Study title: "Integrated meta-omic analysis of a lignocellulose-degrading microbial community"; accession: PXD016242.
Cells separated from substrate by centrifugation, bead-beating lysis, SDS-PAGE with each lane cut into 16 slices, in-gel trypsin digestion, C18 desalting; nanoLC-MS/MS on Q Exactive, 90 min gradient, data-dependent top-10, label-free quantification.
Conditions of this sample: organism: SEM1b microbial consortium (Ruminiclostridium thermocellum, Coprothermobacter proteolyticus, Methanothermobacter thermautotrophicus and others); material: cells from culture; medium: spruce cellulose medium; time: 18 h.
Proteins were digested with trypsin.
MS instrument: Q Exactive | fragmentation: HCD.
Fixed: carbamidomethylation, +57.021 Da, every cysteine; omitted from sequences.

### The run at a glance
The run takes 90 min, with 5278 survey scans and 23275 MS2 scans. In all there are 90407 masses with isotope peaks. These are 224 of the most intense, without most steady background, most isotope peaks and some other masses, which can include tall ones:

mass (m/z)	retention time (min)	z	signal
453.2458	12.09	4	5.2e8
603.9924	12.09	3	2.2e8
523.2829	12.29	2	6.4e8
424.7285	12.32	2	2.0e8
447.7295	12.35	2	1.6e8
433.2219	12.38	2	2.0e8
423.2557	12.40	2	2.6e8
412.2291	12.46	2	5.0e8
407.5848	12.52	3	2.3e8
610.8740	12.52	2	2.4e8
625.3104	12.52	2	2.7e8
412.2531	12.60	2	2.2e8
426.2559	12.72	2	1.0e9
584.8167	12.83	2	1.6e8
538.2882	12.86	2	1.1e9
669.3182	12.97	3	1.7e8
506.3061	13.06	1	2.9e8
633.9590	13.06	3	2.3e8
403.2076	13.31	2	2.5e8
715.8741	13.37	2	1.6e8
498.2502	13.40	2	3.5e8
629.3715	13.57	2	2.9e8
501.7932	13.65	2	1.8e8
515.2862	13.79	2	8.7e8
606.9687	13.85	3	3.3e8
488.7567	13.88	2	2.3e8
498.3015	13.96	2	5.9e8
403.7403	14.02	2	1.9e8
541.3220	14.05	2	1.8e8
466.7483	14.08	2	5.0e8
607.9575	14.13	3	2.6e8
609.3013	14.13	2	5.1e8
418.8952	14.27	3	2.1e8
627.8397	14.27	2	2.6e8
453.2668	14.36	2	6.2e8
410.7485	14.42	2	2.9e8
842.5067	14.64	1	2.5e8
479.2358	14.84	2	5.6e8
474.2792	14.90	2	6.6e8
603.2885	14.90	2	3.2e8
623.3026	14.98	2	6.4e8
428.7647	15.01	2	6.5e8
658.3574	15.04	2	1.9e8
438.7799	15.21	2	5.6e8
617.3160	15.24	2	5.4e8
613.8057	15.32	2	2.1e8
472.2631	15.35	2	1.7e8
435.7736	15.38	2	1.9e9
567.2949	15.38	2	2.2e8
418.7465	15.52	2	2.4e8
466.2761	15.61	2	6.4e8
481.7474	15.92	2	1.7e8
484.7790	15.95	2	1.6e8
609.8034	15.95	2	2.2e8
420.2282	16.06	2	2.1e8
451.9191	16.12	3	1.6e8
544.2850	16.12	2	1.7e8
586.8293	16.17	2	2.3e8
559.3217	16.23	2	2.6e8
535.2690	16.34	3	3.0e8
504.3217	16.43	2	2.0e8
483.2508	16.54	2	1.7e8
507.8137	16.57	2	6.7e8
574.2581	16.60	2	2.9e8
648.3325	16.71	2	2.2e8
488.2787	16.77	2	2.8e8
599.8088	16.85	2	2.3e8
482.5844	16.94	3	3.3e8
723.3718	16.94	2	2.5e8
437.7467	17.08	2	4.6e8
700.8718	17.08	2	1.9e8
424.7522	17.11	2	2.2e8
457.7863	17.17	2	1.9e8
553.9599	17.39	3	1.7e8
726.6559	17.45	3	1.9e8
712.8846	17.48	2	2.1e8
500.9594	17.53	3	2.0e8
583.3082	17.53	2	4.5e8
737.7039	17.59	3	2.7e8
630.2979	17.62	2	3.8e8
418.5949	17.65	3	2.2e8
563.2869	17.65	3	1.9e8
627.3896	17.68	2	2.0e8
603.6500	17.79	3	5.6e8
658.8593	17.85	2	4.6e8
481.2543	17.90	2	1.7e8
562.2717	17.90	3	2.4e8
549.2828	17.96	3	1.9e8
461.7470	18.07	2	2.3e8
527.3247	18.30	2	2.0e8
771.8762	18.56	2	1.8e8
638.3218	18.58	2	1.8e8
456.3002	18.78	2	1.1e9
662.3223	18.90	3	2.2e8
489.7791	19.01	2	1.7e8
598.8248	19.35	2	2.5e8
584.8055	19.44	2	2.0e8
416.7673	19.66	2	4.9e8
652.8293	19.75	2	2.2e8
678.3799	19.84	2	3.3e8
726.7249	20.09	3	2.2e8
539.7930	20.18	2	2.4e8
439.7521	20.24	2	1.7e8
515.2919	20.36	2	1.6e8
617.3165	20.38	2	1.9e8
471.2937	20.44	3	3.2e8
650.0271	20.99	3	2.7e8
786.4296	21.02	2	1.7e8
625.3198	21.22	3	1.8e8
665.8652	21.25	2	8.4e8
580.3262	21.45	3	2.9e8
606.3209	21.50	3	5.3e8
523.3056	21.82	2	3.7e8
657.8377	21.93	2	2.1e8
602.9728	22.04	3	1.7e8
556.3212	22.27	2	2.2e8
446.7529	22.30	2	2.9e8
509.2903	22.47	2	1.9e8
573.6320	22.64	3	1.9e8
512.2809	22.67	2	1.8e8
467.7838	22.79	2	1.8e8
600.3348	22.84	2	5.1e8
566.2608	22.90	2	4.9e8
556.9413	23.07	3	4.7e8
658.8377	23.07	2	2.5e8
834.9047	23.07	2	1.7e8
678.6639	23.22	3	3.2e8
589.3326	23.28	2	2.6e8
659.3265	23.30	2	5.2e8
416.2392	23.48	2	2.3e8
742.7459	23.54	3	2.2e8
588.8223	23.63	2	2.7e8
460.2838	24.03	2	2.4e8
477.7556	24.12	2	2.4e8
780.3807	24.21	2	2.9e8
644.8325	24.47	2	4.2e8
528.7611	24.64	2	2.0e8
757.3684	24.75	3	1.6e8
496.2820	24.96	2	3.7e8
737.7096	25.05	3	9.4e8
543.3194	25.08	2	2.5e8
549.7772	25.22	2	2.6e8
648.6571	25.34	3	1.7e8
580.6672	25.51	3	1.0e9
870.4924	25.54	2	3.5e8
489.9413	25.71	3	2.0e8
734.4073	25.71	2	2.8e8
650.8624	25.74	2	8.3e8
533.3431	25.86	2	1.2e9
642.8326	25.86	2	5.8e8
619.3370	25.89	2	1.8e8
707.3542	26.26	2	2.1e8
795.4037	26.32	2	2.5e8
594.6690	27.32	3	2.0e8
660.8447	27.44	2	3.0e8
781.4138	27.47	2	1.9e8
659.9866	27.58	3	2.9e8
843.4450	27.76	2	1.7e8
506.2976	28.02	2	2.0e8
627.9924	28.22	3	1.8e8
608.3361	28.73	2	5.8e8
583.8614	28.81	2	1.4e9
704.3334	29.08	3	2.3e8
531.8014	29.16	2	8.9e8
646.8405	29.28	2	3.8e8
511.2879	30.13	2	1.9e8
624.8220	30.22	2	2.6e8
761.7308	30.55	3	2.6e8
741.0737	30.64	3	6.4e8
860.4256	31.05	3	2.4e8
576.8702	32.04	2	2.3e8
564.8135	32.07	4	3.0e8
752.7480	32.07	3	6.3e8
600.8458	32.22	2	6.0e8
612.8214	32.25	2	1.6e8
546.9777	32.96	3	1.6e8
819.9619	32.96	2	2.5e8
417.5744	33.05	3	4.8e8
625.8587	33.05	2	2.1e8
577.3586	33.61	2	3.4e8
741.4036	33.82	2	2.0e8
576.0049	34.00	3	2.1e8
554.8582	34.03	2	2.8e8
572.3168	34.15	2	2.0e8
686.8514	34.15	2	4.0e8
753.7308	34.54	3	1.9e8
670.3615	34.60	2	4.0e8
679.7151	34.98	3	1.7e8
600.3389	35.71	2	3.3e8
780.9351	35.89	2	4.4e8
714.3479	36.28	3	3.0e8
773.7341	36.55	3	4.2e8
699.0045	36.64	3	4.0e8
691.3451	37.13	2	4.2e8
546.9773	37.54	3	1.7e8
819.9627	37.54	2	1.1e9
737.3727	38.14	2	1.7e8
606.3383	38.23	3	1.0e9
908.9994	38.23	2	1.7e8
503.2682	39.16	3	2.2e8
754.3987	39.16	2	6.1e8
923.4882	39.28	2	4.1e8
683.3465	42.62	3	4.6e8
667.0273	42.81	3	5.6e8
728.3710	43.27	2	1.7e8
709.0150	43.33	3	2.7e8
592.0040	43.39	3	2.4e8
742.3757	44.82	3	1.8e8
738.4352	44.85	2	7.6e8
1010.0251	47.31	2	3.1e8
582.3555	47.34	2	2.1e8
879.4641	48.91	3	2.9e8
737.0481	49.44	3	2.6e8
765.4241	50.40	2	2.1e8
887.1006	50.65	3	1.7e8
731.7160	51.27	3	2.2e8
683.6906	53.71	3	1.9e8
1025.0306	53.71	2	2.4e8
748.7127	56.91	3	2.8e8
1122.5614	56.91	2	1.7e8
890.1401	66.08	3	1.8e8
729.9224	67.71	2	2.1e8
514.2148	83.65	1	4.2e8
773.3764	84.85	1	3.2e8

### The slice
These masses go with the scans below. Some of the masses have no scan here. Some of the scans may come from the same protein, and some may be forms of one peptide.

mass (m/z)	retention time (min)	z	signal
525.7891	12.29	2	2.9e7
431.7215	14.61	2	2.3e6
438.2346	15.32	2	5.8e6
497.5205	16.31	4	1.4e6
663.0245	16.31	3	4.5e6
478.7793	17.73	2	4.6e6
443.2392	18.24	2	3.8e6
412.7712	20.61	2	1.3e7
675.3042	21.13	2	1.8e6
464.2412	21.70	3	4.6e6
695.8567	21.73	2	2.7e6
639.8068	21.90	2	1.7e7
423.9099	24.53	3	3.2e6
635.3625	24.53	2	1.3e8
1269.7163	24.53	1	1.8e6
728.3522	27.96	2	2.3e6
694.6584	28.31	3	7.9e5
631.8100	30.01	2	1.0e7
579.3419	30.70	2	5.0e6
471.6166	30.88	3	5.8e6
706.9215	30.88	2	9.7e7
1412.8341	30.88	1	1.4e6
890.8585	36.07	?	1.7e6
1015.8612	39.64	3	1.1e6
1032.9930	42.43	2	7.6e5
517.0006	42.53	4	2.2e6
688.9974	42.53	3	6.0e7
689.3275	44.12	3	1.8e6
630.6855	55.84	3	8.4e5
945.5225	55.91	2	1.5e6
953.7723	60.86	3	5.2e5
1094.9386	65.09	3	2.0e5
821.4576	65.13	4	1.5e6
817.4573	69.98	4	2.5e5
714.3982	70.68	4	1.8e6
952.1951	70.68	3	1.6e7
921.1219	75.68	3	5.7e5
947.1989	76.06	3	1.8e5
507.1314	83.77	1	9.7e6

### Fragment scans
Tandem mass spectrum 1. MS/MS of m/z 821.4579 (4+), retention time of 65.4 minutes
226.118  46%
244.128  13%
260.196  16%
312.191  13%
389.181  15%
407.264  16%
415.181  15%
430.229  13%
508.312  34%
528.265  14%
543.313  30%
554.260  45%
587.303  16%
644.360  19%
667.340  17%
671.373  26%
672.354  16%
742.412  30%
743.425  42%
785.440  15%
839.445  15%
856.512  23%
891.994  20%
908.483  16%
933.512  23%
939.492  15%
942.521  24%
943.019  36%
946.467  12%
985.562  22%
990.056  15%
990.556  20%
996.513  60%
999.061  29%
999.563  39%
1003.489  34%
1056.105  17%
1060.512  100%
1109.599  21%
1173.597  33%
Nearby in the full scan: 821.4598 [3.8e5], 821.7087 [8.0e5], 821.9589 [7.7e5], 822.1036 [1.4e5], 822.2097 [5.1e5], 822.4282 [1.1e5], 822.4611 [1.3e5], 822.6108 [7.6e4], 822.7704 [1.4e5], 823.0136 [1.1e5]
Interpretation: VSDKITVIENLLDKVDTLIIGGGM(+15.99)AYTFLK (probable)
Protein: Phosphoglycerate kinase (pgk, L7VTZ3, Thermoclostridium stercorarium)
Fragment matches:
ion	m/z
y10+	1060.51
y10-CH4SO+	996.51
b7+	743.43
b18++ 13C	999.56
b17++ 13C	943.02
y9+	1003.49
y4+	508.31
y11+	1173.60
b5+	543.31
y6+	742.41
b18++	999.06
y5+	671.37
b17++	942.52
b17-H2O++	933.51
b8+	856.51
b9+	985.56
y11-CH4SO+	1109.60
b18-NH3++	990.56
b16++	891.99
b6+	644.36
y2+	260.20
y11++	587.30
y3+	407.26
y9-CH4SO+	939.49
b18-H2O++	990.06
b4+	430.23
internal-DK	244.13
y8+	946.47

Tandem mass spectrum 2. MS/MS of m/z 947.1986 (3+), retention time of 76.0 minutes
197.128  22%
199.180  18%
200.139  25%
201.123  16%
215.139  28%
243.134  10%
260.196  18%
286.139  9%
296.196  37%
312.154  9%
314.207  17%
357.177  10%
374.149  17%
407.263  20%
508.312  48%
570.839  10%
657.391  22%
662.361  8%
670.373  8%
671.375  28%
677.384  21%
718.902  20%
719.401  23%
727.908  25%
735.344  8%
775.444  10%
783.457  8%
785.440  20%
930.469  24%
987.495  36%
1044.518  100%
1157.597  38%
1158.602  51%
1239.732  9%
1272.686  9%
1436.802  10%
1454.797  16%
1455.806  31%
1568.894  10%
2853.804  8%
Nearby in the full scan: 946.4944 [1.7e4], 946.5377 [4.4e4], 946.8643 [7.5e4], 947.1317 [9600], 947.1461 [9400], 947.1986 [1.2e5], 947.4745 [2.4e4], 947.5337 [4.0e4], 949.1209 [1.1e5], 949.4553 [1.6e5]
Interpretation: ITVIENLLDKVDTLIIGGGMAYTFLK at M+2 (confident)
Protein: Phosphoglycerate kinase (pgk, L7VTZ3, Thermoclostridium stercorarium)
Fragment matches:
ion	m/z
y10+	1044.52
y11+ 13C	1158.60
y4+	508.31
y11+	1157.60
b3-H2O+	296.20
y9+	987.50
b13+ 13C	1455.81
y5+	671.38
b2+	215.14
b13++	727.91
y8+	930.47
b13-NH3++	719.40
b2-H2O+	197.13
b12++	677.38
b13-H2O++	718.90
y3+	407.26
y2+	260.20
b3+	314.21
internal-TV	201.12
b13+	1454.80
internal-IEN	357.18
b13-H2O+	1436.80
internal-IE	243.13
b14-H2O++	775.44
b7+	783.46
b6+	670.37

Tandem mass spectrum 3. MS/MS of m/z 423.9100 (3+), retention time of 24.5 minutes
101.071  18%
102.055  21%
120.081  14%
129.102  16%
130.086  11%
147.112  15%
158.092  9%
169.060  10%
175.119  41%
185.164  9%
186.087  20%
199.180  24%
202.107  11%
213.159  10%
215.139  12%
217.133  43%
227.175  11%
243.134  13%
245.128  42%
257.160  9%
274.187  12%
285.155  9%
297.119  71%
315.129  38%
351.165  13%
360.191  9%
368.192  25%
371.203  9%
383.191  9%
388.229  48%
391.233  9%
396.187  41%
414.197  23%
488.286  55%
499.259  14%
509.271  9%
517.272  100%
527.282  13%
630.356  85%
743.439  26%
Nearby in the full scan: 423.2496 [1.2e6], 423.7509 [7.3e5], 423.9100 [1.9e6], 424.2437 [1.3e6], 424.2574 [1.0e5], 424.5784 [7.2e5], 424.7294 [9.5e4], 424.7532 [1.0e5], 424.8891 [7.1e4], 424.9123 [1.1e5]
Interpretation: EGQVLLLENVR (confident)
Protein: Phosphoglycerate kinase (pgk, L7VTZ3, Thermoclostridium stercorarium)
Fragment matches:
ion	m/z
y4+	517.27
y5+	630.36
b3-H2O+	297.12
y3+	388.23
y1+	175.12
b4-H2O+	396.19
b3+	315.13
y6+	743.44
internal-LL-CO	199.18
b4+	414.20
a1+	102.06
internal-GQ	186.09
Imm-Q	101.07
y4-H2O+	499.26
internal-LE	243.13
b5+	527.28
internal-LE-CO	215.14
y2+	274.19
internal-LL	227.18
internal-VL	213.16
b2-H2O+	169.06
b5-H2O+	509.27
y2-NH3+	257.16
y3-NH3+	371.20
y1-NH3+	158.09
internal-GQV	285.16
internal-VL-CO	185.16

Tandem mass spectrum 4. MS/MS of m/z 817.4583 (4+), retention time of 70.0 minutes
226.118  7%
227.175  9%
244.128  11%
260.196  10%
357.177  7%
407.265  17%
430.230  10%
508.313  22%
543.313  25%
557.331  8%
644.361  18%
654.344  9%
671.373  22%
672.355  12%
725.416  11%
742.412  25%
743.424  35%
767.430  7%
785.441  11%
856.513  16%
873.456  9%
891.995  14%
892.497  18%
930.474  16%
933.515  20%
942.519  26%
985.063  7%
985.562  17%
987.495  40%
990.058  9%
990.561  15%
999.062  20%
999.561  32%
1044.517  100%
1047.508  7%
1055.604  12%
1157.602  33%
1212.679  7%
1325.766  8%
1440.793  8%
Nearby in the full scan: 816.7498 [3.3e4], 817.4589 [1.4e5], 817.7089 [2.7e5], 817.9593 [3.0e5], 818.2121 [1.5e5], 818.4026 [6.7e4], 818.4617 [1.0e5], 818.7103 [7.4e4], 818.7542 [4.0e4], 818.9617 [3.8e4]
Compared with scan 1, this peptide measures about 16.00 Da lighter. Recurring here: that scan's b16++, b17++, b18++, y2+, y3+, y4+, y5+ and y6+. Moved by the same mass: that scan's y8+ to 930.47, y9+ to 987.50, y10+ to 1044.52, y11+ to 1157.60.
Interpretation: VSDKITVIENLLDKVDTLIIGGGMAYTFLK (confident)
Protein: Phosphoglycerate kinase (pgk, L7VTZ3, Thermoclostridium stercorarium)
Fragment matches:
ion	m/z
y10+	1044.52
y9+	987.50
b7+	743.42
y11+	1157.60
b18++ 13C	999.56
b17++	942.52
b5+	543.31
y6+	742.41
y5+	671.37
y4+	508.31
b18++	999.06
b17-H2O++	933.52
b6+	644.36
b16++ 13C	892.50
y3+	407.27
b9+	985.56
b8+	856.51
y8+	930.47
b18-H2O++ 13C	990.56
b16++	892.00
b19++	1055.60
b7-H2O+	725.42
internal-DK	244.13
b4+	430.23
y2+	260.20
y7+	873.46
b18-H2O++	990.06
internal-LL	227.18
y5-NH3+	654.34
b13+	1440.79
b12+	1325.77
b11+	1212.68
internal-IEN	357.18

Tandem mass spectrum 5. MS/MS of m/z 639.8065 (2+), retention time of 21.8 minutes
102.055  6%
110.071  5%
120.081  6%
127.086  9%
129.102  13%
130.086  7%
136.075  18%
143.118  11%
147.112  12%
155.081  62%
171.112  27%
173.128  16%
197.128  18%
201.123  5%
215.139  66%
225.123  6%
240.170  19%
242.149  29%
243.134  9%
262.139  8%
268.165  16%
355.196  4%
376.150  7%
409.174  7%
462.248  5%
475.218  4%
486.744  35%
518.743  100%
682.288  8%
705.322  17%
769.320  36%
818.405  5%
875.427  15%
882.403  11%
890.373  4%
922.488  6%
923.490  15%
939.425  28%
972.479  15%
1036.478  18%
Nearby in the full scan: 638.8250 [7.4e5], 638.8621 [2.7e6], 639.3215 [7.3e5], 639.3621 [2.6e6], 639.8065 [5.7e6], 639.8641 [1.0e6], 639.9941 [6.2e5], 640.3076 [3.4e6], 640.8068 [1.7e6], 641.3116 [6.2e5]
Interpretation: ELPGIACLM(+31.99)DK (probable)
Protein: Phosphoglycerate kinase (pgk, L7VTZ3, Thermoclostridium stercorarium)
Fragment matches:
ion	m/z
y9++	518.74
a2+	215.14
internal-PG	155.08
y6+	769.32
internal-GIA	242.15
y8+	939.43
internal-GI	171.11
y9+	1036.48
internal-LPG	268.17
y1-H2O+	129.10
y1+	147.11
internal-GI-CO	143.12
y7+	882.40
b2+	243.13
internal-PG-CO	127.09
y2+	262.14
y1-NH3+	130.09
a1+	102.06
b2-H2O+	225.12

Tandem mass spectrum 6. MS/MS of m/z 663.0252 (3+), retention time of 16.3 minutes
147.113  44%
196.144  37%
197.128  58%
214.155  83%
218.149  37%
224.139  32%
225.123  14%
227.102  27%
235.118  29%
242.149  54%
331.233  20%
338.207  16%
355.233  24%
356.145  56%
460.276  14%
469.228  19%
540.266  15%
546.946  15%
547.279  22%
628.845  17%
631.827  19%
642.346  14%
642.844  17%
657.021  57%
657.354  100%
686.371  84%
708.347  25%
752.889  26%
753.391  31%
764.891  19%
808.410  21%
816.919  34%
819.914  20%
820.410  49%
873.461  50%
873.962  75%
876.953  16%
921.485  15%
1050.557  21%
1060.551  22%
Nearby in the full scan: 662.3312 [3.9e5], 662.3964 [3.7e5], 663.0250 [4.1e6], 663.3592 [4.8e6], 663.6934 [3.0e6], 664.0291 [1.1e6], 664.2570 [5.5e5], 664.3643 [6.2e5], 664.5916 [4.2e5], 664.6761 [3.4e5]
Interpretation: QLLQELGREPHPEEIAK (confident)
Protein: RNA polymerase sigma factor SigA (sigA, A3DDV0, Acetivibrio thermocellus)
Fragment matches:
ion	m/z
parent-NH3+++	657.35
y6+	686.37
a2+	214.16
y15++ 13C	873.96
parent-H2O+++	657.02
internal-PEE	356.15
b2+	242.15
y15++	873.46
b14-NH3++	820.41
y1+	147.11
y2+	218.15
y14++	816.92
b2-H2O+	224.14
y13++ 13C	753.39
internal-PH	235.12
internal-EP	227.10
y13++	752.89
b3+	355.23
y14-NH3++	808.41
b9-NH3+	1050.56
y3+	331.23
b14-H2O++	819.91
y11++	631.83
internal-PEEI	469.23
b11-H2O++ 13C	642.84
b3-NH3+	338.21
b15-NH3++	876.95
internal-PEEIA	540.27
y16-NH3++	921.49
b2-NH3+	225.12
y4+	460.28
b11-H2O++	642.35

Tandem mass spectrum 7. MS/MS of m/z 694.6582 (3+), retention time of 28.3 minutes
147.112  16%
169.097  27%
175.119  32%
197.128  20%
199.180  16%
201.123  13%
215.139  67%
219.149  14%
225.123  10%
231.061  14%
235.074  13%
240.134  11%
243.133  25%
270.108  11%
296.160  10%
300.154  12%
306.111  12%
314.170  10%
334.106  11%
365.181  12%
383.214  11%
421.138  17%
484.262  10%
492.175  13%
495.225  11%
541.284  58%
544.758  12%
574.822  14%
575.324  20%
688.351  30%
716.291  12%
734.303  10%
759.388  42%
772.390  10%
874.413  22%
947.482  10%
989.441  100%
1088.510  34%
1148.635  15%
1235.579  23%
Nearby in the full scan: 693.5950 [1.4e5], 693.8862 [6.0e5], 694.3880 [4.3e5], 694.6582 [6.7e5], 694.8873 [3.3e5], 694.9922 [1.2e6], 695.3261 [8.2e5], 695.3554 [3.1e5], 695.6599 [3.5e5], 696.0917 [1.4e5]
Interpretation: ELASM(+15.99)ADIFVN(+0.98)DAFGTAHR (confident)
Protein: Phosphoglycerate kinase (pgk, L7VTZ3, Thermoclostridium stercorarium)
Fragment matches:
ion	m/z
y9+	989.44
a2+	215.14
y5+	541.28
y7+	759.39
y10+	1088.51
y1+	175.12
y6+	688.35
b2+	243.13
y11+	1235.58
y8+	874.41
internal-SM(+15.99)AD	421.14
internal-N(+0.98)D	231.06
internal-SM(+15.99)	235.07
internal-ASM(+15.99)	306.11
b7-H2O+	716.29
internal-ADI	300.15
y10++	544.76
y3+	383.21
y9++	495.23
internal-M(+15.99)AD	334.11
b3-H2O+	296.16
y4+	484.26
b3+	314.17
b2-H2O+	225.12
b7+	734.30

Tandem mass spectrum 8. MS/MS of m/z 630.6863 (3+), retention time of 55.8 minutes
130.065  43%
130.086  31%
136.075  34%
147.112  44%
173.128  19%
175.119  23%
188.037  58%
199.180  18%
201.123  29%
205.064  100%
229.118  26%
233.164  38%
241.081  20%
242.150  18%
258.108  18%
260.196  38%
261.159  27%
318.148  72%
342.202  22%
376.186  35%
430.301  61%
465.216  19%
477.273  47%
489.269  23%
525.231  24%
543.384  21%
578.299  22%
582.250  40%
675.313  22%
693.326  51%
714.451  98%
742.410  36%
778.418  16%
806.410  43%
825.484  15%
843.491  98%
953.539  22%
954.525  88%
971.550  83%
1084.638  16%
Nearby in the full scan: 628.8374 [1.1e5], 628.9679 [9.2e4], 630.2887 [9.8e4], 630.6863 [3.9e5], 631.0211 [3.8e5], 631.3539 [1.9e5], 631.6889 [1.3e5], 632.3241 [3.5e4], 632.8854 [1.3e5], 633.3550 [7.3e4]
Interpretation: GM(+15.99)LFLDLIQEGNLGLIK (confident)
Protein: RNA polymerase sigma factor SigA (sigA, A3DDV0, Acetivibrio thermocellus)
Fragment matches:
ion	m/z
b2+	205.06
y8+	843.49
y7+	714.45
y9-NH3+	954.53
y9+	971.55
b3+	318.15
y4+	430.30
b6+	693.33
y9-H2O++	477.27
y1+	147.11
b7+	806.41
y2+	260.20
internal-LF-CO	233.16
b7-CH4SO+	742.41
internal-FLD	376.19
y1-NH3+	130.09
internal-LD-CO	201.12
internal-LF	261.16
internal-LD	229.12
internal-LFLD	489.27
b5+	578.30
internal-LDL	342.20
y9-H2O+	953.54
b6-H2O+	675.31
y5+	543.38
b4+	465.22
internal-QE	258.11
internal-IQ	242.15
y10+	1084.64
a7+	778.42
y8-H2O+	825.48

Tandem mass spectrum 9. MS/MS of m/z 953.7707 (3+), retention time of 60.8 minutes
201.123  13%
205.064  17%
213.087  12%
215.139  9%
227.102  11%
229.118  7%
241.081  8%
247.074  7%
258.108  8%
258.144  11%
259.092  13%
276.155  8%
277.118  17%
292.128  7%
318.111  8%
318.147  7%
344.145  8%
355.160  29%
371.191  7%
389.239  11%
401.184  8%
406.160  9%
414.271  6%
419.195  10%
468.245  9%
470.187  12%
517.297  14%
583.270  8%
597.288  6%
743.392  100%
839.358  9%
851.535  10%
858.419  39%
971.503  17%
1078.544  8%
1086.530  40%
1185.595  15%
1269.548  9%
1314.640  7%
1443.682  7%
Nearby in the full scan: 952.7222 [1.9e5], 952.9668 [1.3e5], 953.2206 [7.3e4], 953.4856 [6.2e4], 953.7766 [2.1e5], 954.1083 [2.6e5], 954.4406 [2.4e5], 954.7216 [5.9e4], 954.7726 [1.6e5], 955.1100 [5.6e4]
Interpretation: GM(+15.99)LTYQEIMDAFEEVDIDPEQIEK (confident)
Protein: RNA polymerase sigma factor SigA (sigA, A3DDV0, Acetivibrio thermocellus)
Fragment matches:
ion	m/z
y6+	743.39
y9+	1086.53
y7+	858.42
internal-PEQ	355.16
y8+	971.50
internal-FE	277.12
b2+	205.06
y10+	1185.60
y4+	517.30
internal-EV-CO	201.12
internal-EE	259.09
internal-DPEQ	470.19
internal-DP	213.09
y2-H2O+	258.14
internal-PE	227.10
y3+	389.24
b4+	419.20
b11+	1269.55
internal-PEQI	468.25
internal-FEE	406.16
internal-LT	215.14
b7+	839.36
internal-EE-H2O	241.08
internal-MDA	318.11
internal-QE	258.11
y2+	276.16
internal-EVD	344.15
b4-H2O+	401.18
internal-YQ	292.13
b3+	318.15
internal-QEI	371.19
internal-EV	229.12
y11+	1314.64
internal-MD	247.07
y12+	1443.68
internal-PEQIE	597.29

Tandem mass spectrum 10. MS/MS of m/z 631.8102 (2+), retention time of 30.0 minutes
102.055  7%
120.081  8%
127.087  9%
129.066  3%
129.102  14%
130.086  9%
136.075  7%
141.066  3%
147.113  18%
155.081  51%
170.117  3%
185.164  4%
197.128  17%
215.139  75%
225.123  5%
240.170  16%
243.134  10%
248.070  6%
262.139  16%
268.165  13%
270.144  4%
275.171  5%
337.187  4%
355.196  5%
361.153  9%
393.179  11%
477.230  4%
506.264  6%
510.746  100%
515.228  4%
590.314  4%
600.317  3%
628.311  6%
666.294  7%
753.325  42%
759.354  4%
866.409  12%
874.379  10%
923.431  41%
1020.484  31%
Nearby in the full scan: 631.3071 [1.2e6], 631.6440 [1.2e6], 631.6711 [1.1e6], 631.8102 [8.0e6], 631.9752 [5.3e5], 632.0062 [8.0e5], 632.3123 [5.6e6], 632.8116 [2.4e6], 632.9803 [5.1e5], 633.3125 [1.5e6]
Relative to scan 5, this peptide measures about 15.99 Da lighter. Recurring here: that scan's b2+, y1+ and y2+. Moved by the same mass, divided by the ion's charge: that scan's y6+ to 753.33, y7+ to 866.41, y8+ to 923.43, y9+ to 1020.48, y9++ to 510.75.
Interpretation: ELPGIACLM(+15.99)DK (confident)
Protein: Phosphoglycerate kinase (pgk, L7VTZ3, Thermoclostridium stercorarium)
Fragment matches:
ion	m/z
y9++	510.75
a2+	215.14
internal-PG	155.08
y6+	753.33
y8+	923.43
y9+	1020.48
y1+	147.11
y2+	262.14
y1-H2O+	129.10
internal-LPG	268.17
y7+	866.41
b2+	243.13
y1-NH3+	130.09
internal-PG-CO	127.09
a1+	102.06
b2-H2O+	225.12

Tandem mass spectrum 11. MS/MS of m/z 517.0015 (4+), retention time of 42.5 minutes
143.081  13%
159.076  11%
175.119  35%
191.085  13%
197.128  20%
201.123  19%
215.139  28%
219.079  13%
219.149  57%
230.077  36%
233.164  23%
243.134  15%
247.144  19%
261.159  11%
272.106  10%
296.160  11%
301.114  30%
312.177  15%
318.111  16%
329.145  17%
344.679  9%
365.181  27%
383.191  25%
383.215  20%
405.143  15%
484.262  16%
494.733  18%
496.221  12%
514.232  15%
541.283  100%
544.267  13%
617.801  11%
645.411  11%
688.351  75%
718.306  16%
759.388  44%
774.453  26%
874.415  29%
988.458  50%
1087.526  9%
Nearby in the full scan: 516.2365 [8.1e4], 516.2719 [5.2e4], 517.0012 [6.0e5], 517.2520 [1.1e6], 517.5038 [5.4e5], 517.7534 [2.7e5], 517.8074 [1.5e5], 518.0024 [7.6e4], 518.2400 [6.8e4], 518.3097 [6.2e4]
Compared with scan 7, this peptide measures about 16.98 Da lighter. The peaks in common include scan 7's b2+, y1+, y3+, y4+, y5+, y6+, y7+ and y8+.
Interpretation: ELASMADIFVNDAFGTAHR (confident)
Protein: Phosphoglycerate kinase (pgk, L7VTZ3, Thermoclostridium stercorarium)
Fragment matches:
ion	m/z
y5+	541.28
y6+	688.35
internal-FV-CO	219.15
y9+	988.46
y7+	759.39
internal-ND	230.08
y1+	175.12
internal-NDA	301.11
y8+	874.42
a2+	215.14
b4-H2O+	383.19
internal-IF-CO	233.16
y3+	383.22
internal-FV	247.14
y9++	494.73
internal-VND	329.15
y4+	484.26
internal-MAD	318.11
b7+	718.31
y2+	312.18
internal-SMAD	405.14
b2+	243.13
b5-H2O+	514.23
internal-SM-CO	191.09
y10++	544.27
internal-SM	219.08
internal-AS	159.08
internal-IF	261.16
b3-H2O+	296.16
y11++	617.80
y10+	1087.53
y6++	344.68

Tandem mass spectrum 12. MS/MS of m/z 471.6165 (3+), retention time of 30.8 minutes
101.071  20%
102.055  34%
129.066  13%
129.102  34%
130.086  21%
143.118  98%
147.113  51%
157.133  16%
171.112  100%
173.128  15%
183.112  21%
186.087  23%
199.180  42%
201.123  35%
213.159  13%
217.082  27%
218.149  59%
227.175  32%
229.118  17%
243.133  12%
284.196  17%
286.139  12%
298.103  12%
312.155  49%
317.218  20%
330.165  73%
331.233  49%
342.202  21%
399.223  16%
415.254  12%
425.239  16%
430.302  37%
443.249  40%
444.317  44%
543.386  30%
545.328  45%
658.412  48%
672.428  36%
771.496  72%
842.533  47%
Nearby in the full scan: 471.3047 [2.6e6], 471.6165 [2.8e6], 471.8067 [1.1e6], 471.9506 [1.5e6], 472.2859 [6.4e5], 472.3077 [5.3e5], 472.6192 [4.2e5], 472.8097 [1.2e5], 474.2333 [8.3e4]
Interpretation: LSELLGQEVILAK (confident)
Protein: Phosphoglycerate kinase (pgk, L7VTZ3, Thermoclostridium stercorarium)
Fragment matches:
ion	m/z
b3+	330.17
y2+	218.15
y1+	147.11
y3+	331.23
b3-H2O+	312.16
y4+	444.32
b4+	443.25
y6+	672.43
b2+	201.12
y1-H2O+	129.10
Imm-E	102.06
y5+	543.39
internal-EVI	342.20
b2-H2O+	183.11
y1-NH3+	130.09
Imm-Q	101.07
internal-LLG	284.20
b4-H2O+	425.24
a2+	173.13
a4+	415.25

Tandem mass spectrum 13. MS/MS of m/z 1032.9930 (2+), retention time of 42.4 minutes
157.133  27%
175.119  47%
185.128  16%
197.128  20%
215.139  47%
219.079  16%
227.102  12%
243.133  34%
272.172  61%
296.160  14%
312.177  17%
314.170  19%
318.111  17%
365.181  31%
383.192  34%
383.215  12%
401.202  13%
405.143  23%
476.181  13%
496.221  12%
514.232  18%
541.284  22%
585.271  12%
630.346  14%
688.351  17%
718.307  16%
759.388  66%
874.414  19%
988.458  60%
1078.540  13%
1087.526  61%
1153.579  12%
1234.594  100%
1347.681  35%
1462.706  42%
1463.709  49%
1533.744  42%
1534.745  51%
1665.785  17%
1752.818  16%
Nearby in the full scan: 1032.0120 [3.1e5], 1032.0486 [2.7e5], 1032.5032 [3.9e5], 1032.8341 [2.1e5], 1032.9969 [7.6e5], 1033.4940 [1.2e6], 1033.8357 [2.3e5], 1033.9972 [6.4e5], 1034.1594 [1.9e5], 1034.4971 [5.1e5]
Same neutral mass as scan 11, at another charge and at about the same time. The peaks in common include scan 11's y2+, y3+, y5+, y6+, y7+, y8+, y9+ and y10+.
Interpretation: ELASMADIFVNDAFGTAHR (confident)
Protein: Phosphoglycerate kinase (pgk, L7VTZ3, Thermoclostridium stercorarium)
Fragment matches:
ion	m/z
y11+	1234.59
y7+	759.39
y10+	1087.53
y9+	988.46
y14+ 13C	1534.75
y13+ 13C	1463.71
y1+	175.12
a2+	215.14
y13+	1462.71
y14+	1533.74
y12+	1347.68
b2+	243.13
b4-H2O+	383.19
internal-LA-CO	157.13
internal-SMAD	405.14
y5+	541.28
y8+	874.41
b3+	314.17
b5-H2O+	514.23
internal-MAD	318.11
y6+	688.35
y2+	312.18
b7+	718.31
internal-LA	185.13
internal-SM	219.08
b3-H2O+	296.16
b4+	401.20
b6-H2O+	585.27
y3+	383.22

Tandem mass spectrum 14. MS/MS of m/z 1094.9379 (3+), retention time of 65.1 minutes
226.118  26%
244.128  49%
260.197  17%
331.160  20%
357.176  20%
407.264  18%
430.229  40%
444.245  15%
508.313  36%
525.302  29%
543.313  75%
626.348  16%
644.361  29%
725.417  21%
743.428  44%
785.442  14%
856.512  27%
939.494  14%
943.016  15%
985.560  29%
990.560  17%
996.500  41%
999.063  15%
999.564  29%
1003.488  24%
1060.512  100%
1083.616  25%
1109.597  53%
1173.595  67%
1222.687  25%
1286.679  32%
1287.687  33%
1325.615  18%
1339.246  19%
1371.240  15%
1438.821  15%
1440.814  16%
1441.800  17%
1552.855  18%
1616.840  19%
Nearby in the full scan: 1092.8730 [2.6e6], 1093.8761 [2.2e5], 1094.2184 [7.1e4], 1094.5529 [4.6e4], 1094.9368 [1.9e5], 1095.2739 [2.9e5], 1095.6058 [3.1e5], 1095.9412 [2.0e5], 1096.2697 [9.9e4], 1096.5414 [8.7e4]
Same neutral mass as scan 1, in a different charge state and at about the same time. Shared peaks include that scan's b9+, b18++, y2+, y3+, y4+, y9+, y10+ and y11+.
Interpretation: VSDKITVIENLLDKVDTLIIGGGM(+15.99)AYTFLK (probable)
Protein: Phosphoglycerate kinase (pgk, L7VTZ3, Thermoclostridium stercorarium)
Fragment matches:
ion	m/z
y10+	1060.51
b5+	543.31
y11+	1173.60
y11-CH4SO+	1109.60
internal-DK	244.13
b7+	743.43
b4+	430.23
y4+	508.31
y12+ 13C	1287.69
y12+	1286.68
b9+	985.56
b6+	644.36
b18++ 13C	999.56
b5-H2O+	525.30
b8+	856.51
y12-CH4SO+	1222.69
y9+	1003.49
b7-H2O+	725.42
internal-SDK	331.16
internal-IEN	357.18
y3+	407.26
y2+	260.20
b6-H2O+	626.35
internal-SDKI	444.25
b18++	999.06
y9-CH4SO+	939.49

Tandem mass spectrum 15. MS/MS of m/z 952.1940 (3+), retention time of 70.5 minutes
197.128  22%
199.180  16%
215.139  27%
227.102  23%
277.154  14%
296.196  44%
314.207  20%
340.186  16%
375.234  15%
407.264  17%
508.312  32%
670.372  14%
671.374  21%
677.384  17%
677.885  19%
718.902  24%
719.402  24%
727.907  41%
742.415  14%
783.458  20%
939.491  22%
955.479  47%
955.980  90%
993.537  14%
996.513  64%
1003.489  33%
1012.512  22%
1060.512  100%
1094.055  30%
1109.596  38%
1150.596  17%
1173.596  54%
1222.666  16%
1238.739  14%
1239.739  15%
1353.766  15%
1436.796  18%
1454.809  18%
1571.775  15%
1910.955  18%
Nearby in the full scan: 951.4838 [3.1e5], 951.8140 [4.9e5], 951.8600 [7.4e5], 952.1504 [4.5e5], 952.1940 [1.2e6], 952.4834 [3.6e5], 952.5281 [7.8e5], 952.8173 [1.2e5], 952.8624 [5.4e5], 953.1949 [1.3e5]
Interpretation: ITVIENLLDKVDTLIIGGGM(+15.99)AYTFLK at M+1 (confident)
Protein: Phosphoglycerate kinase (pgk, L7VTZ3, Thermoclostridium stercorarium)
Fragment matches:
ion	m/z
y10+	1060.51
y10-CH4SO+	996.51
y11+	1173.60
b3-H2O+	296.20
b13++	727.91
y11-CH4SO+	1109.60
y9+	1003.49
y4+	508.31
b2+	215.14
b13-H2O++ 13C	719.40
b13-H2O++	718.90
y9-CH4SO+	939.49
b2-H2O+	197.13
y5+	671.37
b3+	314.21
b7+	783.46
b12++ 13C	677.89
b13-H2O+	1436.80
b13+	1454.81
y3+	407.26
b12++	677.38
b12+	1353.77
b11+ 13C	1239.74
b6+	670.37
y6+	742.42
b11+	1238.74

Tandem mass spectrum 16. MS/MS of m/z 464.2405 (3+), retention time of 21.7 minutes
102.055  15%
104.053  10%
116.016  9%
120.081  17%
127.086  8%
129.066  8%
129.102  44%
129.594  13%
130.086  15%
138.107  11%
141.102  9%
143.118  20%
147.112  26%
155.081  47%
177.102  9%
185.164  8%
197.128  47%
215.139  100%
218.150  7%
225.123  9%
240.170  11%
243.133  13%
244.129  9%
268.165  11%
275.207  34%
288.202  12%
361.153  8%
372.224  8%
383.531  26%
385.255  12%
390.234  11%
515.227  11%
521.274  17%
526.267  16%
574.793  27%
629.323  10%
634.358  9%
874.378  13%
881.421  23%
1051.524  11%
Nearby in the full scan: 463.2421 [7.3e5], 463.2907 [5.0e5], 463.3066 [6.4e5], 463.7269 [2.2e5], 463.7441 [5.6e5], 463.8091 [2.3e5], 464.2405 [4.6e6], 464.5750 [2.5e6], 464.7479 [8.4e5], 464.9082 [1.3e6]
Relative to scan 10, the neutral mass is about 128.09 Da heavier. Recurring here: scan 10's b2+ and y1+. Moved by the same mass, divided by the ion's charge: scan 10's y2+ to 390.23 (y3+ here), y6+ to 881.42 (y7+ here), y8+ to 1051.52 (y9+ here), y9++ to 574.79 (y10++ here).
Interpretation: ELPGIACLM(+15.99)DKK (confident)
Protein: Phosphoglycerate kinase (pgk, L7VTZ3, Thermoclostridium stercorarium)
Fragment matches:
ion	m/z
a2+	215.14
internal-PG	155.08
y1-H2O+	129.10
y2+	275.21
y10++	574.79
y1+	147.11
y10+++	383.53
y7+	881.42
y9++	526.27
a1+	102.06
y1-NH3+	130.09
y2-NH3++	129.59
b2+	243.13
y2++	138.11
internal-LPG	268.17
y9+	1051.52
y3+	390.23
Imm-M	104.05
internal-DK	244.13
b2-H2O+	225.12
y3-H2O+	372.22
internal-PG-CO	127.09

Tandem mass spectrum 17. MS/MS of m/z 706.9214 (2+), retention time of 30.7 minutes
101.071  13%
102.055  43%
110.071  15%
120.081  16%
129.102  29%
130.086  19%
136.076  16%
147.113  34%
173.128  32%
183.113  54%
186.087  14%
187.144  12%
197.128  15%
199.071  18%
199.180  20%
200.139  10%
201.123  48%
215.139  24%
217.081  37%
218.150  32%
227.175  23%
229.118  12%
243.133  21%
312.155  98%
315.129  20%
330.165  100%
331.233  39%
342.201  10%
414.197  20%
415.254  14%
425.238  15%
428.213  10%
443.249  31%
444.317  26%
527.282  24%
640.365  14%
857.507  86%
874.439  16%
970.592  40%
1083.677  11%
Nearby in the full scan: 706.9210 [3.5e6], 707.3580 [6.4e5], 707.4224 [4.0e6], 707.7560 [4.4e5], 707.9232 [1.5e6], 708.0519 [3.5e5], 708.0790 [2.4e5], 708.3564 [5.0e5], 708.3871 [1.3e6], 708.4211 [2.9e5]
The same neutral mass as scan 12, in a different charge state and at about the same time. The peaks in common include that scan's b2+, b3+, b4+, y1+, y2+, y3+ and y4+.
Interpretation: LSELLGQEVILAK (confident)
Protein: Phosphoglycerate kinase (pgk, L7VTZ3, Thermoclostridium stercorarium)
Fragment matches:
ion	m/z
b3+	330.17
b3-H2O+	312.16
y8+	857.51
b2-H2O+	183.11
b2+	201.12
Imm-E	102.06
y9+	970.59
y3+	331.23
internal-SE	217.08
y1+	147.11
y2+	218.15
a2+	173.13
b4+	443.25
y1-H2O+	129.10
y4+	444.32
internal-EL-CO	215.14
internal-LL	227.18
internal-EL	243.13
internal-GQEV	414.20
internal-LL-CO	199.18
internal-GQE	315.13
y1-NH3+	130.09
internal-SE-H2O	199.07
b4-H2O+	425.24
internal-GQ	186.09
a4+	415.25
Imm-Q	101.07
internal-EV	229.12
y10+	1083.68
internal-LGQE	428.21
y2-H2O+	200.14
internal-EVI	342.20

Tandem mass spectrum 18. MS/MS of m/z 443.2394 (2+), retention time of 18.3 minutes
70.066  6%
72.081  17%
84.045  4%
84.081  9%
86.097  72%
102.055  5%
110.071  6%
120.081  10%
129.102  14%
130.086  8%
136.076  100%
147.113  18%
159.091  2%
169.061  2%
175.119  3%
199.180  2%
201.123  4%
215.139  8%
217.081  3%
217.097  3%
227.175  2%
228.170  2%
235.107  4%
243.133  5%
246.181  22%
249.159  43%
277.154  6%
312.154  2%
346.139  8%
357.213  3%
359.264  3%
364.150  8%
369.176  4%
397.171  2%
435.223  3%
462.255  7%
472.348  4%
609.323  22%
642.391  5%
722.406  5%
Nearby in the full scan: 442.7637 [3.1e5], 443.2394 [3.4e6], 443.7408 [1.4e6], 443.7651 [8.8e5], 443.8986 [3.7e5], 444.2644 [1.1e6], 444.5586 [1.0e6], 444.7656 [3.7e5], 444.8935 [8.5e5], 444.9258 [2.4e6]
Interpretation: YIFDTVK (likely) / YIDYIAK (unlikely)
Protein: P-type Ca(2+) transporter (yloB, F4LVI5, Tepidanaerobacter acetatoxydans), if the peptide is right
Fragment matches (best match):
ion	m/z
Imm-Y	136.08
Imm-L/I	86.10
a2+	249.16
y5+	609.32
y2+	246.18
y1+	147.11
Imm-V	72.08
y1-H2O+	129.10
Imm-F	120.08
Imm-K-NH3	84.08
y1-NH3+	130.09
internal-FDT-H2O	346.14
internal-FDT	364.15
y4+	462.26
b2+	277.15
y6+	722.41
internal-TV	201.12
internal-DT	217.08
y2-H2O+	228.17

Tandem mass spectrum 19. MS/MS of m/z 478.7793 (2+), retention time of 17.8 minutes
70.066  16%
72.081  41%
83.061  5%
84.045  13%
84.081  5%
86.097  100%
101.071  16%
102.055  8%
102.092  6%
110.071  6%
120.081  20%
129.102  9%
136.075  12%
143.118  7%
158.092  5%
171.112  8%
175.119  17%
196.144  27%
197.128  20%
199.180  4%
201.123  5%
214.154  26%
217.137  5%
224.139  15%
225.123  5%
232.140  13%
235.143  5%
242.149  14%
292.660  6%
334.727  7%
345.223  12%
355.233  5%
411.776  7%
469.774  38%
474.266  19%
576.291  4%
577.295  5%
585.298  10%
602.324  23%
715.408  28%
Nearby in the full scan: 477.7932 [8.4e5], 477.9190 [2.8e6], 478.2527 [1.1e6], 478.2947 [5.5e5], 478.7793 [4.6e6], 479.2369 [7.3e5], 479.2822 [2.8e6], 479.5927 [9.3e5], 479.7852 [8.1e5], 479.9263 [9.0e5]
Interpretation: QLLQELGR (confident)
Protein: RNA polymerase sigma factor SigA (sigA, A3DDV0, Acetivibrio thermocellus)
Fragment matches:
ion	m/z
Imm-L/I	86.10
parent-H2O++	469.77
y6+	715.41
a2+	214.15
y5+	602.32
y4+	474.27
y1+	175.12
a1+	101.07
b2-H2O+	224.14
b2+	242.15
Imm-E-H2O	84.05
y2+	232.14
y3+	345.22
y5-NH3+	585.30
internal-LG	171.11
Imm-E	102.06
internal-LG-CO	143.12
y5-H2O++	292.66
y1-NH3+	158.09
b2-NH3+	225.12
b3+	355.23

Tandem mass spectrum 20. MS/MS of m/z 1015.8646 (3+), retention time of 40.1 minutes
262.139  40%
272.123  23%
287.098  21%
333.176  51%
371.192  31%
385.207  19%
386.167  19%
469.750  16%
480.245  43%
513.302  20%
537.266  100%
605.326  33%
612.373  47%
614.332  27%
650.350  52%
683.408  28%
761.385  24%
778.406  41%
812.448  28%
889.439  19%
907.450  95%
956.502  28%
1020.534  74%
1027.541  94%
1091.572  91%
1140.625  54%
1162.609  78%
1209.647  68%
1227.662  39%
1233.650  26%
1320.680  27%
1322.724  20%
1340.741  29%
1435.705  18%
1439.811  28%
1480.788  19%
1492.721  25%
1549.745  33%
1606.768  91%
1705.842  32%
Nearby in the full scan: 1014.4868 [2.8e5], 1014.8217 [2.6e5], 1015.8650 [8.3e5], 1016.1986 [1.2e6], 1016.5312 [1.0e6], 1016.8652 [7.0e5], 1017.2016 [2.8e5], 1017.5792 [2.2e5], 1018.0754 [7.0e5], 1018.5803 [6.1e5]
Interpretation: KIAEAVAESGAISIVGGGDSAAAIEQLGFADK (confident)
Protein: Phosphoglycerate kinase (pgk, L7VTZ3, Thermoclostridium stercorarium)
Fragment matches:
ion	m/z
y5+	537.27
y8+	907.45
b11+	1027.54
y17+	1606.77
y10+	1091.57
y11+	1162.61
y9+	1020.53
b13-H2O+	1209.65
b12+	1140.63
y6+	650.35
y3+	333.18
b6+	612.37
y4+	480.25
y7+	778.41
y2+	262.14
b13+	1227.66
y16+	1549.75
b13-H2O++	605.33
y18+	1705.84
internal-IEQ	371.19
b14+	1340.74
b15+	1439.81
b8+	812.45
b10+	956.50
b7+	683.41
y13+	1320.68
b13++	614.33
y12+	1233.65
y15+	1492.72
y7-NH3+	761.39
internal-AEA	272.12
internal-GGGD	287.10
b5+	513.30
b14-H2O+	1322.72
internal-IAEA	385.21
y8-H2O+	889.44
y14+	1435.71
b10-H2O++	469.75

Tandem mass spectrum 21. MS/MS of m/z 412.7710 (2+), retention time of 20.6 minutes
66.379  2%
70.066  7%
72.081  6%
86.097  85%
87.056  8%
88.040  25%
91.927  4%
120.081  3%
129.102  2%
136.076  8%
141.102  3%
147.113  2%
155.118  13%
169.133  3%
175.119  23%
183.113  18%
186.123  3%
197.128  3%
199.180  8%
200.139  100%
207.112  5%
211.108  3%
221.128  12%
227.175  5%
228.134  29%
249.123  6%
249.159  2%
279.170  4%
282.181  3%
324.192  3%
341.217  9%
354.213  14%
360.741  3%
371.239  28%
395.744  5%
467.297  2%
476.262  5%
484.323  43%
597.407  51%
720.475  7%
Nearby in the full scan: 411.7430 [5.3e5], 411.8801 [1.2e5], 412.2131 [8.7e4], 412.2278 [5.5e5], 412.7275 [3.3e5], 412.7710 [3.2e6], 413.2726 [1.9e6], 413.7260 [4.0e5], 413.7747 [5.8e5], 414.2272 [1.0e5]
Interpretation: unassigned

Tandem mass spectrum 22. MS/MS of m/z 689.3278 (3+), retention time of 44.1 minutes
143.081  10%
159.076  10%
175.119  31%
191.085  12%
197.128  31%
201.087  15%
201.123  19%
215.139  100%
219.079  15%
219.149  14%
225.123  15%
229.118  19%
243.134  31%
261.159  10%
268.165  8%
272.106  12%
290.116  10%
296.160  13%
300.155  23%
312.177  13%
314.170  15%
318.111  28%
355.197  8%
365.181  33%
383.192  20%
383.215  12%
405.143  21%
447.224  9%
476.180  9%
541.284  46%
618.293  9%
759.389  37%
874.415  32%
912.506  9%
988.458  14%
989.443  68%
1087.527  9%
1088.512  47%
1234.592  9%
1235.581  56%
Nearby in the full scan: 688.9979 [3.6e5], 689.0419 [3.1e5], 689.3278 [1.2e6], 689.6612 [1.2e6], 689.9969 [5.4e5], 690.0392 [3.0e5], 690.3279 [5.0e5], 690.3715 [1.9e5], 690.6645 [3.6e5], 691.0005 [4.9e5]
Against scan 11, this peptide measures about 0.98 Da heavier. Shared peaks include scan 11's b2+, y1+, y2+, y3+, y5+, y7+ and y8+. Shifted by that mass, divided by the ion's charge: scan 11's y9+ to 989.44, y10+ to 1088.51, y11++ to 618.29.
Interpretation: ELASMADIFVN(+0.98)DAFGTAHR (confident)
Protein: Phosphoglycerate kinase (pgk, L7VTZ3, Thermoclostridium stercorarium)
Fragment matches:
ion	m/z
a2+	215.14
y9+	989.44
y11+	1235.58
y10+	1088.51
y5+	541.28
y7+	759.39
y8+	874.42
y1+	175.12
b2+	243.13
internal-MAD	318.11
internal-ADI	300.16
internal-SMAD	405.14
b4-H2O+	383.19
internal-DI-CO	201.12
internal-DI	229.12
internal-SM	219.08
b2-H2O+	225.12
b3+	314.17
y2+	312.18
b3-H2O+	296.16
internal-ASM-H2O	272.11
y3+	383.22
internal-SM-CO	191.09
internal-IF	261.16
internal-AS	159.08
internal-ASM	290.12
y11++	618.29
internal-ADIF	447.22

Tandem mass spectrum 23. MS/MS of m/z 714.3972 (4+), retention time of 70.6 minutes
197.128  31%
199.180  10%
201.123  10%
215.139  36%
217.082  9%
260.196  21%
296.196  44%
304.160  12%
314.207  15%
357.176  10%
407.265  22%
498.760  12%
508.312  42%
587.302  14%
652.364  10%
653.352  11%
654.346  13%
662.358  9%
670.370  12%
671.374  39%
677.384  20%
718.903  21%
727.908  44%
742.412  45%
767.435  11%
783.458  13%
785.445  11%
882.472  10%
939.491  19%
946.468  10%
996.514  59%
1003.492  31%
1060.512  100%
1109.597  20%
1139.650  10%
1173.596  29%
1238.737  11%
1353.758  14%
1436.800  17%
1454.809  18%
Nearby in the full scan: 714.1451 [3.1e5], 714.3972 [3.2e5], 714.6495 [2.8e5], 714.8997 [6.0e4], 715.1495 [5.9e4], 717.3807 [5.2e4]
Interpretation: ITVIENLLDKVDTLIIGGGM(+15.99)AYTFLK at M+1 (confident)
Protein: Phosphoglycerate kinase (pgk, L7VTZ3, Thermoclostridium stercorarium)
Fragment matches:
ion	m/z
y10+	1060.51
y10-CH4SO+	996.51
y6+	742.41
b3-H2O+	296.20
b13++	727.91
y4+	508.31
y5+	671.37
b2+	215.14
b2-H2O+	197.13
y9+	1003.49
y11+	1173.60
y3+	407.27
y2+	260.20
b13-H2O++	718.90
b12++	677.38
y11-CH4SO+	1109.60
y9-CH4SO+	939.49
b13+	1454.81
b13-H2O+	1436.80
b3+	314.21
b12+	1353.76
y11++	587.30
y5-NH3+	654.35
b7+	783.46
b6+	670.37
b11+	1238.74
y18+++	653.35
y8+	946.47
internal-IEN	357.18
b6-H2O+	652.36
y8-CH4SO+	882.47
internal-TV	201.12
internal-DT	217.08

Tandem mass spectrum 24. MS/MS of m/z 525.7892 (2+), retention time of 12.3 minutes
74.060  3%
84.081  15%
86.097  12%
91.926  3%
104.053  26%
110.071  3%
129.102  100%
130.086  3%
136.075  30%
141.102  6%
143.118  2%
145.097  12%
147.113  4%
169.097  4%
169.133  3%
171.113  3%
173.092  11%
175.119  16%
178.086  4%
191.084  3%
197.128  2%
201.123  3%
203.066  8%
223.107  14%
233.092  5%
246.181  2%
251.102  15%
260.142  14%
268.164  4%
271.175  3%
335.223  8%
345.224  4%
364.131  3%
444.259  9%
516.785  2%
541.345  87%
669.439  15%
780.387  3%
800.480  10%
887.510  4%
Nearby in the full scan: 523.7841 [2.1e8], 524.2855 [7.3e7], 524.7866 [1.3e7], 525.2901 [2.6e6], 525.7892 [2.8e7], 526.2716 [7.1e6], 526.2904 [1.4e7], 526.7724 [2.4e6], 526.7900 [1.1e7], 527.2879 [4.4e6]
Interpretation: YSMKPVAVR (confident)
Protein: Phosphoglycerate kinase (pgk, L7VTZ3, Thermoclostridium stercorarium)
Fragment matches:
ion	m/z
y5+	541.35
Imm-Y	136.08
Imm-M	104.05
y1+	175.12
b2+	251.10
Imm-K-NH3	84.08
y6+	669.44
a2+	223.11
internal-MK	260.14
y7+	800.48
y8++	444.26
y6++	335.22
b2-H2O+	233.09
y8+	887.51
internal-PVA	268.16
y3+	345.22
b3-H2O+	364.13
y5++	271.18
internal-VA	171.11
internal-PV-CO	169.13
internal-PV	197.13
parent-H2O++	516.79
internal-VA-CO	143.12

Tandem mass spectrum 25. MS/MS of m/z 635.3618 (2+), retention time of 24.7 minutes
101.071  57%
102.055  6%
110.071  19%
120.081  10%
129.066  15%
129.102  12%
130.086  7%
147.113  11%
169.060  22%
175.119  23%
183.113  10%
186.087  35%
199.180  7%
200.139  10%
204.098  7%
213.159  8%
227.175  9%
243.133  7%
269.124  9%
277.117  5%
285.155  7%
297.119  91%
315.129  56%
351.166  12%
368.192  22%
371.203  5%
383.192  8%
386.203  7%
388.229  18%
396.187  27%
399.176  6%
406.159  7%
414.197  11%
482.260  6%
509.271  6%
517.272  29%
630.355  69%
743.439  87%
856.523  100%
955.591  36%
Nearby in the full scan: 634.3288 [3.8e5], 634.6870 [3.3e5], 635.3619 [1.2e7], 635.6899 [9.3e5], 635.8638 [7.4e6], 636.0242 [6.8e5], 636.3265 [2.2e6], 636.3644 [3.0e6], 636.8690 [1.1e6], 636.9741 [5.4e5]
Same neutral mass as scan 3, at another charge and at about the same time. The peaks in common include that scan's b3+, b4+, y1+, y3+, y4+, y5+ and y6+.
Interpretation: EGQVLLLENVR (confident)
Protein: Phosphoglycerate kinase (pgk, L7VTZ3, Thermoclostridium stercorarium)
Fragment matches:
ion	m/z
y7+	856.52
b3-H2O+	297.12
y6+	743.44
y5+	630.36
Imm-Q	101.07
b3+	315.13
y8+	955.59
internal-GQ	186.09
y4+	517.27
b4-H2O+	396.19
y1+	175.12
b2-H2O+	169.06
y3+	388.23
b4+	414.20
internal-LL	227.18
internal-VL	213.16
internal-LE	243.13
internal-GQV	285.16
internal-LL-CO	199.18
a4+	386.20
a1+	102.06
b5-H2O+	509.27
y3-NH3+	371.20

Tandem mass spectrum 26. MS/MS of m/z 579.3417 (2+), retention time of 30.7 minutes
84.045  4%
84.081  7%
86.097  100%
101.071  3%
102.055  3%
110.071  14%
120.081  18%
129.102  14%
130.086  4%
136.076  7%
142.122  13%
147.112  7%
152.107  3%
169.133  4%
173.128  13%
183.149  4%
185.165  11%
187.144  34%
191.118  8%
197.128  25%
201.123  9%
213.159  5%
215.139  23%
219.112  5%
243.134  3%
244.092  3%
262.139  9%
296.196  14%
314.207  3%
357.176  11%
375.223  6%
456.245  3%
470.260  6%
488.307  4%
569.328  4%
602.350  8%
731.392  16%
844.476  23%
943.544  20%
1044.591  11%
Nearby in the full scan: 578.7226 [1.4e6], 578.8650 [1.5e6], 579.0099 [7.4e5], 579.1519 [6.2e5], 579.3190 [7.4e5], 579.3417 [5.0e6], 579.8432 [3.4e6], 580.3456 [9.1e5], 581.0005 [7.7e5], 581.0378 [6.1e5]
Interpretation: ITVIENLLDK (confident)
Protein: Phosphoglycerate kinase (pgk, L7VTZ3, Thermoclostridium stercorarium)
Fragment matches:
ion	m/z
Imm-L/I	86.10
a2+	187.14
b2-H2O+	197.13
b2+	215.14
y7+	844.48
y8+	943.54
y6+	731.39
b3-H2O+	296.20
y1-H2O+	129.10
internal-TV-CO	173.13
internal-IEN	357.18
internal-VI-CO	185.17
y9+	1044.59
internal-TV	201.12
y2+	262.14
y5+	602.35
y1+	147.11
Imm-K-NH3	84.08
y3+	375.22
internal-IENL	470.26
internal-VI	213.16
Imm-E-H2O	84.05
y4+	488.31
y1-NH3+	130.09
internal-VIEN	456.25
Imm-E	102.06
internal-EN	244.09
internal-IE	243.13
b3+	314.21

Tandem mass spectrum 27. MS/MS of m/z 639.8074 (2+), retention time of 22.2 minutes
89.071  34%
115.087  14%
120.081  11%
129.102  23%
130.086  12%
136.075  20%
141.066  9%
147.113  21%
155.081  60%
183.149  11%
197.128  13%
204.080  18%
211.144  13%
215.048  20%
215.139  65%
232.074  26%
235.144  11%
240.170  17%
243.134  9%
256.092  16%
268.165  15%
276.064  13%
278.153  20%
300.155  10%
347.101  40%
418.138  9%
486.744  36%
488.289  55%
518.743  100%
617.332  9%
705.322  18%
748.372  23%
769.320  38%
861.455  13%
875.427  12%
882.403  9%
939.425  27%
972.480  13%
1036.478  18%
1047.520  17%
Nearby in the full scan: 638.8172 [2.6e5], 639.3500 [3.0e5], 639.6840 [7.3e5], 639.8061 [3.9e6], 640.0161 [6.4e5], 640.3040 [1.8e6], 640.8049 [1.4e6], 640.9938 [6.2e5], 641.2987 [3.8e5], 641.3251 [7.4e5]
The same precursor as scan 5 and at about the same time. Shared peaks include scan 5's b2+, y1+, y6+, y7+, y8+, y9+ and y9++.
Interpretation: ELPGIACLM(+31.99)DK (probable)
Protein: Phosphoglycerate kinase (pgk, L7VTZ3, Thermoclostridium stercorarium)
Fragment matches:
ion	m/z
y9++	518.74
a2+	215.14
y6+	769.32
y8+	939.43
y1-H2O+	129.10
y1+	147.11
y9+	1036.48
internal-LPG	268.17
y1-NH3+	130.09
b2+	243.13
y7+	882.40

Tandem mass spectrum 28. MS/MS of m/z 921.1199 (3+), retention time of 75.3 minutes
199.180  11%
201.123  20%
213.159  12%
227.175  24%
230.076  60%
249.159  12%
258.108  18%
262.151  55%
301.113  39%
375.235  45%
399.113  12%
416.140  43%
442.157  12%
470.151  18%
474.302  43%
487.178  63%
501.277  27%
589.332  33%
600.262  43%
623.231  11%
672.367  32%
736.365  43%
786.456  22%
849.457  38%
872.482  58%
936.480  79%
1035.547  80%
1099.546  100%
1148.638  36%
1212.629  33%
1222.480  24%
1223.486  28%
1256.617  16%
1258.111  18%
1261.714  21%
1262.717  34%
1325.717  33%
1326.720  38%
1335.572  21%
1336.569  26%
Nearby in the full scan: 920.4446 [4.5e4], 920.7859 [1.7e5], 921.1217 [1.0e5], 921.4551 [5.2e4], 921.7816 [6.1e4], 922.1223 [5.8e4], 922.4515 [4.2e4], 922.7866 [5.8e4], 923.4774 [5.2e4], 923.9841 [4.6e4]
Interpretation: no confident match
Several fragments fit a peptide of similar m/z: NDADAIFGESSDLVLLYSLM(+15.99)DVLSR [z=3] - b2+ 230.08, y2+ 262.15, b3+ 301.11, y3+ 375.24, b4+ 416.14, y4+ 474.30, b5+ 487.18, y5+ 589.33, b6+ 600.26, y6+ 736.37, y8+ 936.48, y9+ 1099.55, y10+ 1212.63, b12+ 1222.48, y11+ 1325.72, b13+ 1335.57

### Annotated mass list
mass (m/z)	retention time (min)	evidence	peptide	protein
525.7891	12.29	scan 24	YSMKPVAVR	pgk
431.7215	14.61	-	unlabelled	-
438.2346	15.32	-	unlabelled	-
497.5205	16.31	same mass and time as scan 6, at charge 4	QLLQELGREPHPEEIAK	sigA
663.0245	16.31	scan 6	QLLQELGREPHPEEIAK	sigA
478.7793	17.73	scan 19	QLLQELGR	sigA
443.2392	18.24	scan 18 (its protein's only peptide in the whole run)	YIFDTVK (uncertain)	yloB, if the peptide is right (rests on one peptide)
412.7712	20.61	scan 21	unlabelled	-
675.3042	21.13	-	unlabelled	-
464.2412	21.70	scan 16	ELPGIACLM(+15.99)DKK	pgk
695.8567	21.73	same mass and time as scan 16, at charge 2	ELPGIACLM(+15.99)DKK	pgk
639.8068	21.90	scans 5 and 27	ELPGIACLM(+31.99)DK	pgk
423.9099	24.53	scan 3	EGQVLLLENVR	pgk
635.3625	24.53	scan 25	EGQVLLLENVR	pgk
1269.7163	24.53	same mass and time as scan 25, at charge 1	EGQVLLLENVR	pgk
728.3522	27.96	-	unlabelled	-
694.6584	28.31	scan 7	ELASM(+15.99)ADIFVN(+0.98)DAFGTAHR	pgk
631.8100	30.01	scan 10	ELPGIACLM(+15.99)DK	pgk
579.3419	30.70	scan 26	ITVIENLLDK	pgk
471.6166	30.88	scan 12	LSELLGQEVILAK	pgk
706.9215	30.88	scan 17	LSELLGQEVILAK	pgk
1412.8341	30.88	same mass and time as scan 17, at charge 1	LSELLGQEVILAK	pgk
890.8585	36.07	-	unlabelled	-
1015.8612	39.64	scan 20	KIAEAVAESGAISIVGGGDSAAAIEQLGFADK	pgk
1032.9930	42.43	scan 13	ELASMADIFVNDAFGTAHR	pgk
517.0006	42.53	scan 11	ELASMADIFVNDAFGTAHR	pgk
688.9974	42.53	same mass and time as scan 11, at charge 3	ELASMADIFVNDAFGTAHR	pgk
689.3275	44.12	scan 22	ELASMADIFVN(+0.98)DAFGTAHR	pgk
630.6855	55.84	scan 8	GM(+15.99)LFLDLIQEGNLGLIK	sigA
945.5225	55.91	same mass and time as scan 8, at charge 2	GM(+15.99)LFLDLIQEGNLGLIK	sigA
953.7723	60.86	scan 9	GM(+15.99)LTYQEIMDAFEEVDIDPEQIEK	sigA
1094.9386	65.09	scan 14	VSDKITVIENLLDKVDTLIIGGGM(+15.99)AYTFLK	pgk
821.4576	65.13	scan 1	VSDKITVIENLLDKVDTLIIGGGM(+15.99)AYTFLK	pgk
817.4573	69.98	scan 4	VSDKITVIENLLDKVDTLIIGGGMAYTFLK	pgk
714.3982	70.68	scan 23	ITVIENLLDKVDTLIIGGGM(+15.99)AYTFLK at M+1	pgk
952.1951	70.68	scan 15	ITVIENLLDKVDTLIIGGGM(+15.99)AYTFLK at M+1	pgk
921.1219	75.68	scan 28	unlabelled	-
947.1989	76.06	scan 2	ITVIENLLDKVDTLIIGGGMAYTFLK at M+2	pgk
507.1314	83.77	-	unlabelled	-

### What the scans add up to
- Scans 1, 2, 3, 4, 5, 7, 10, 11, 12, 13, 14, 15, 16, 17, 20, 22, 23, 24, 25, 26 and 27: 10 peptides of Phosphoglycerate kinase (pgk, L7VTZ3, Thermoclostridium stercorarium). These scans cover residues 75-96, 112-122, 137-155, 202-231, 337-368 and 387-398 of its 400 residues.
- Scans 6, 8, 9 and 19: 4 peptides of RNA polymerase sigma factor SigA (sigA, A3DDV0, Acetivibrio thermocellus). These scans cover residues 22-45, 144-160 and 215-231 of its 358 residues.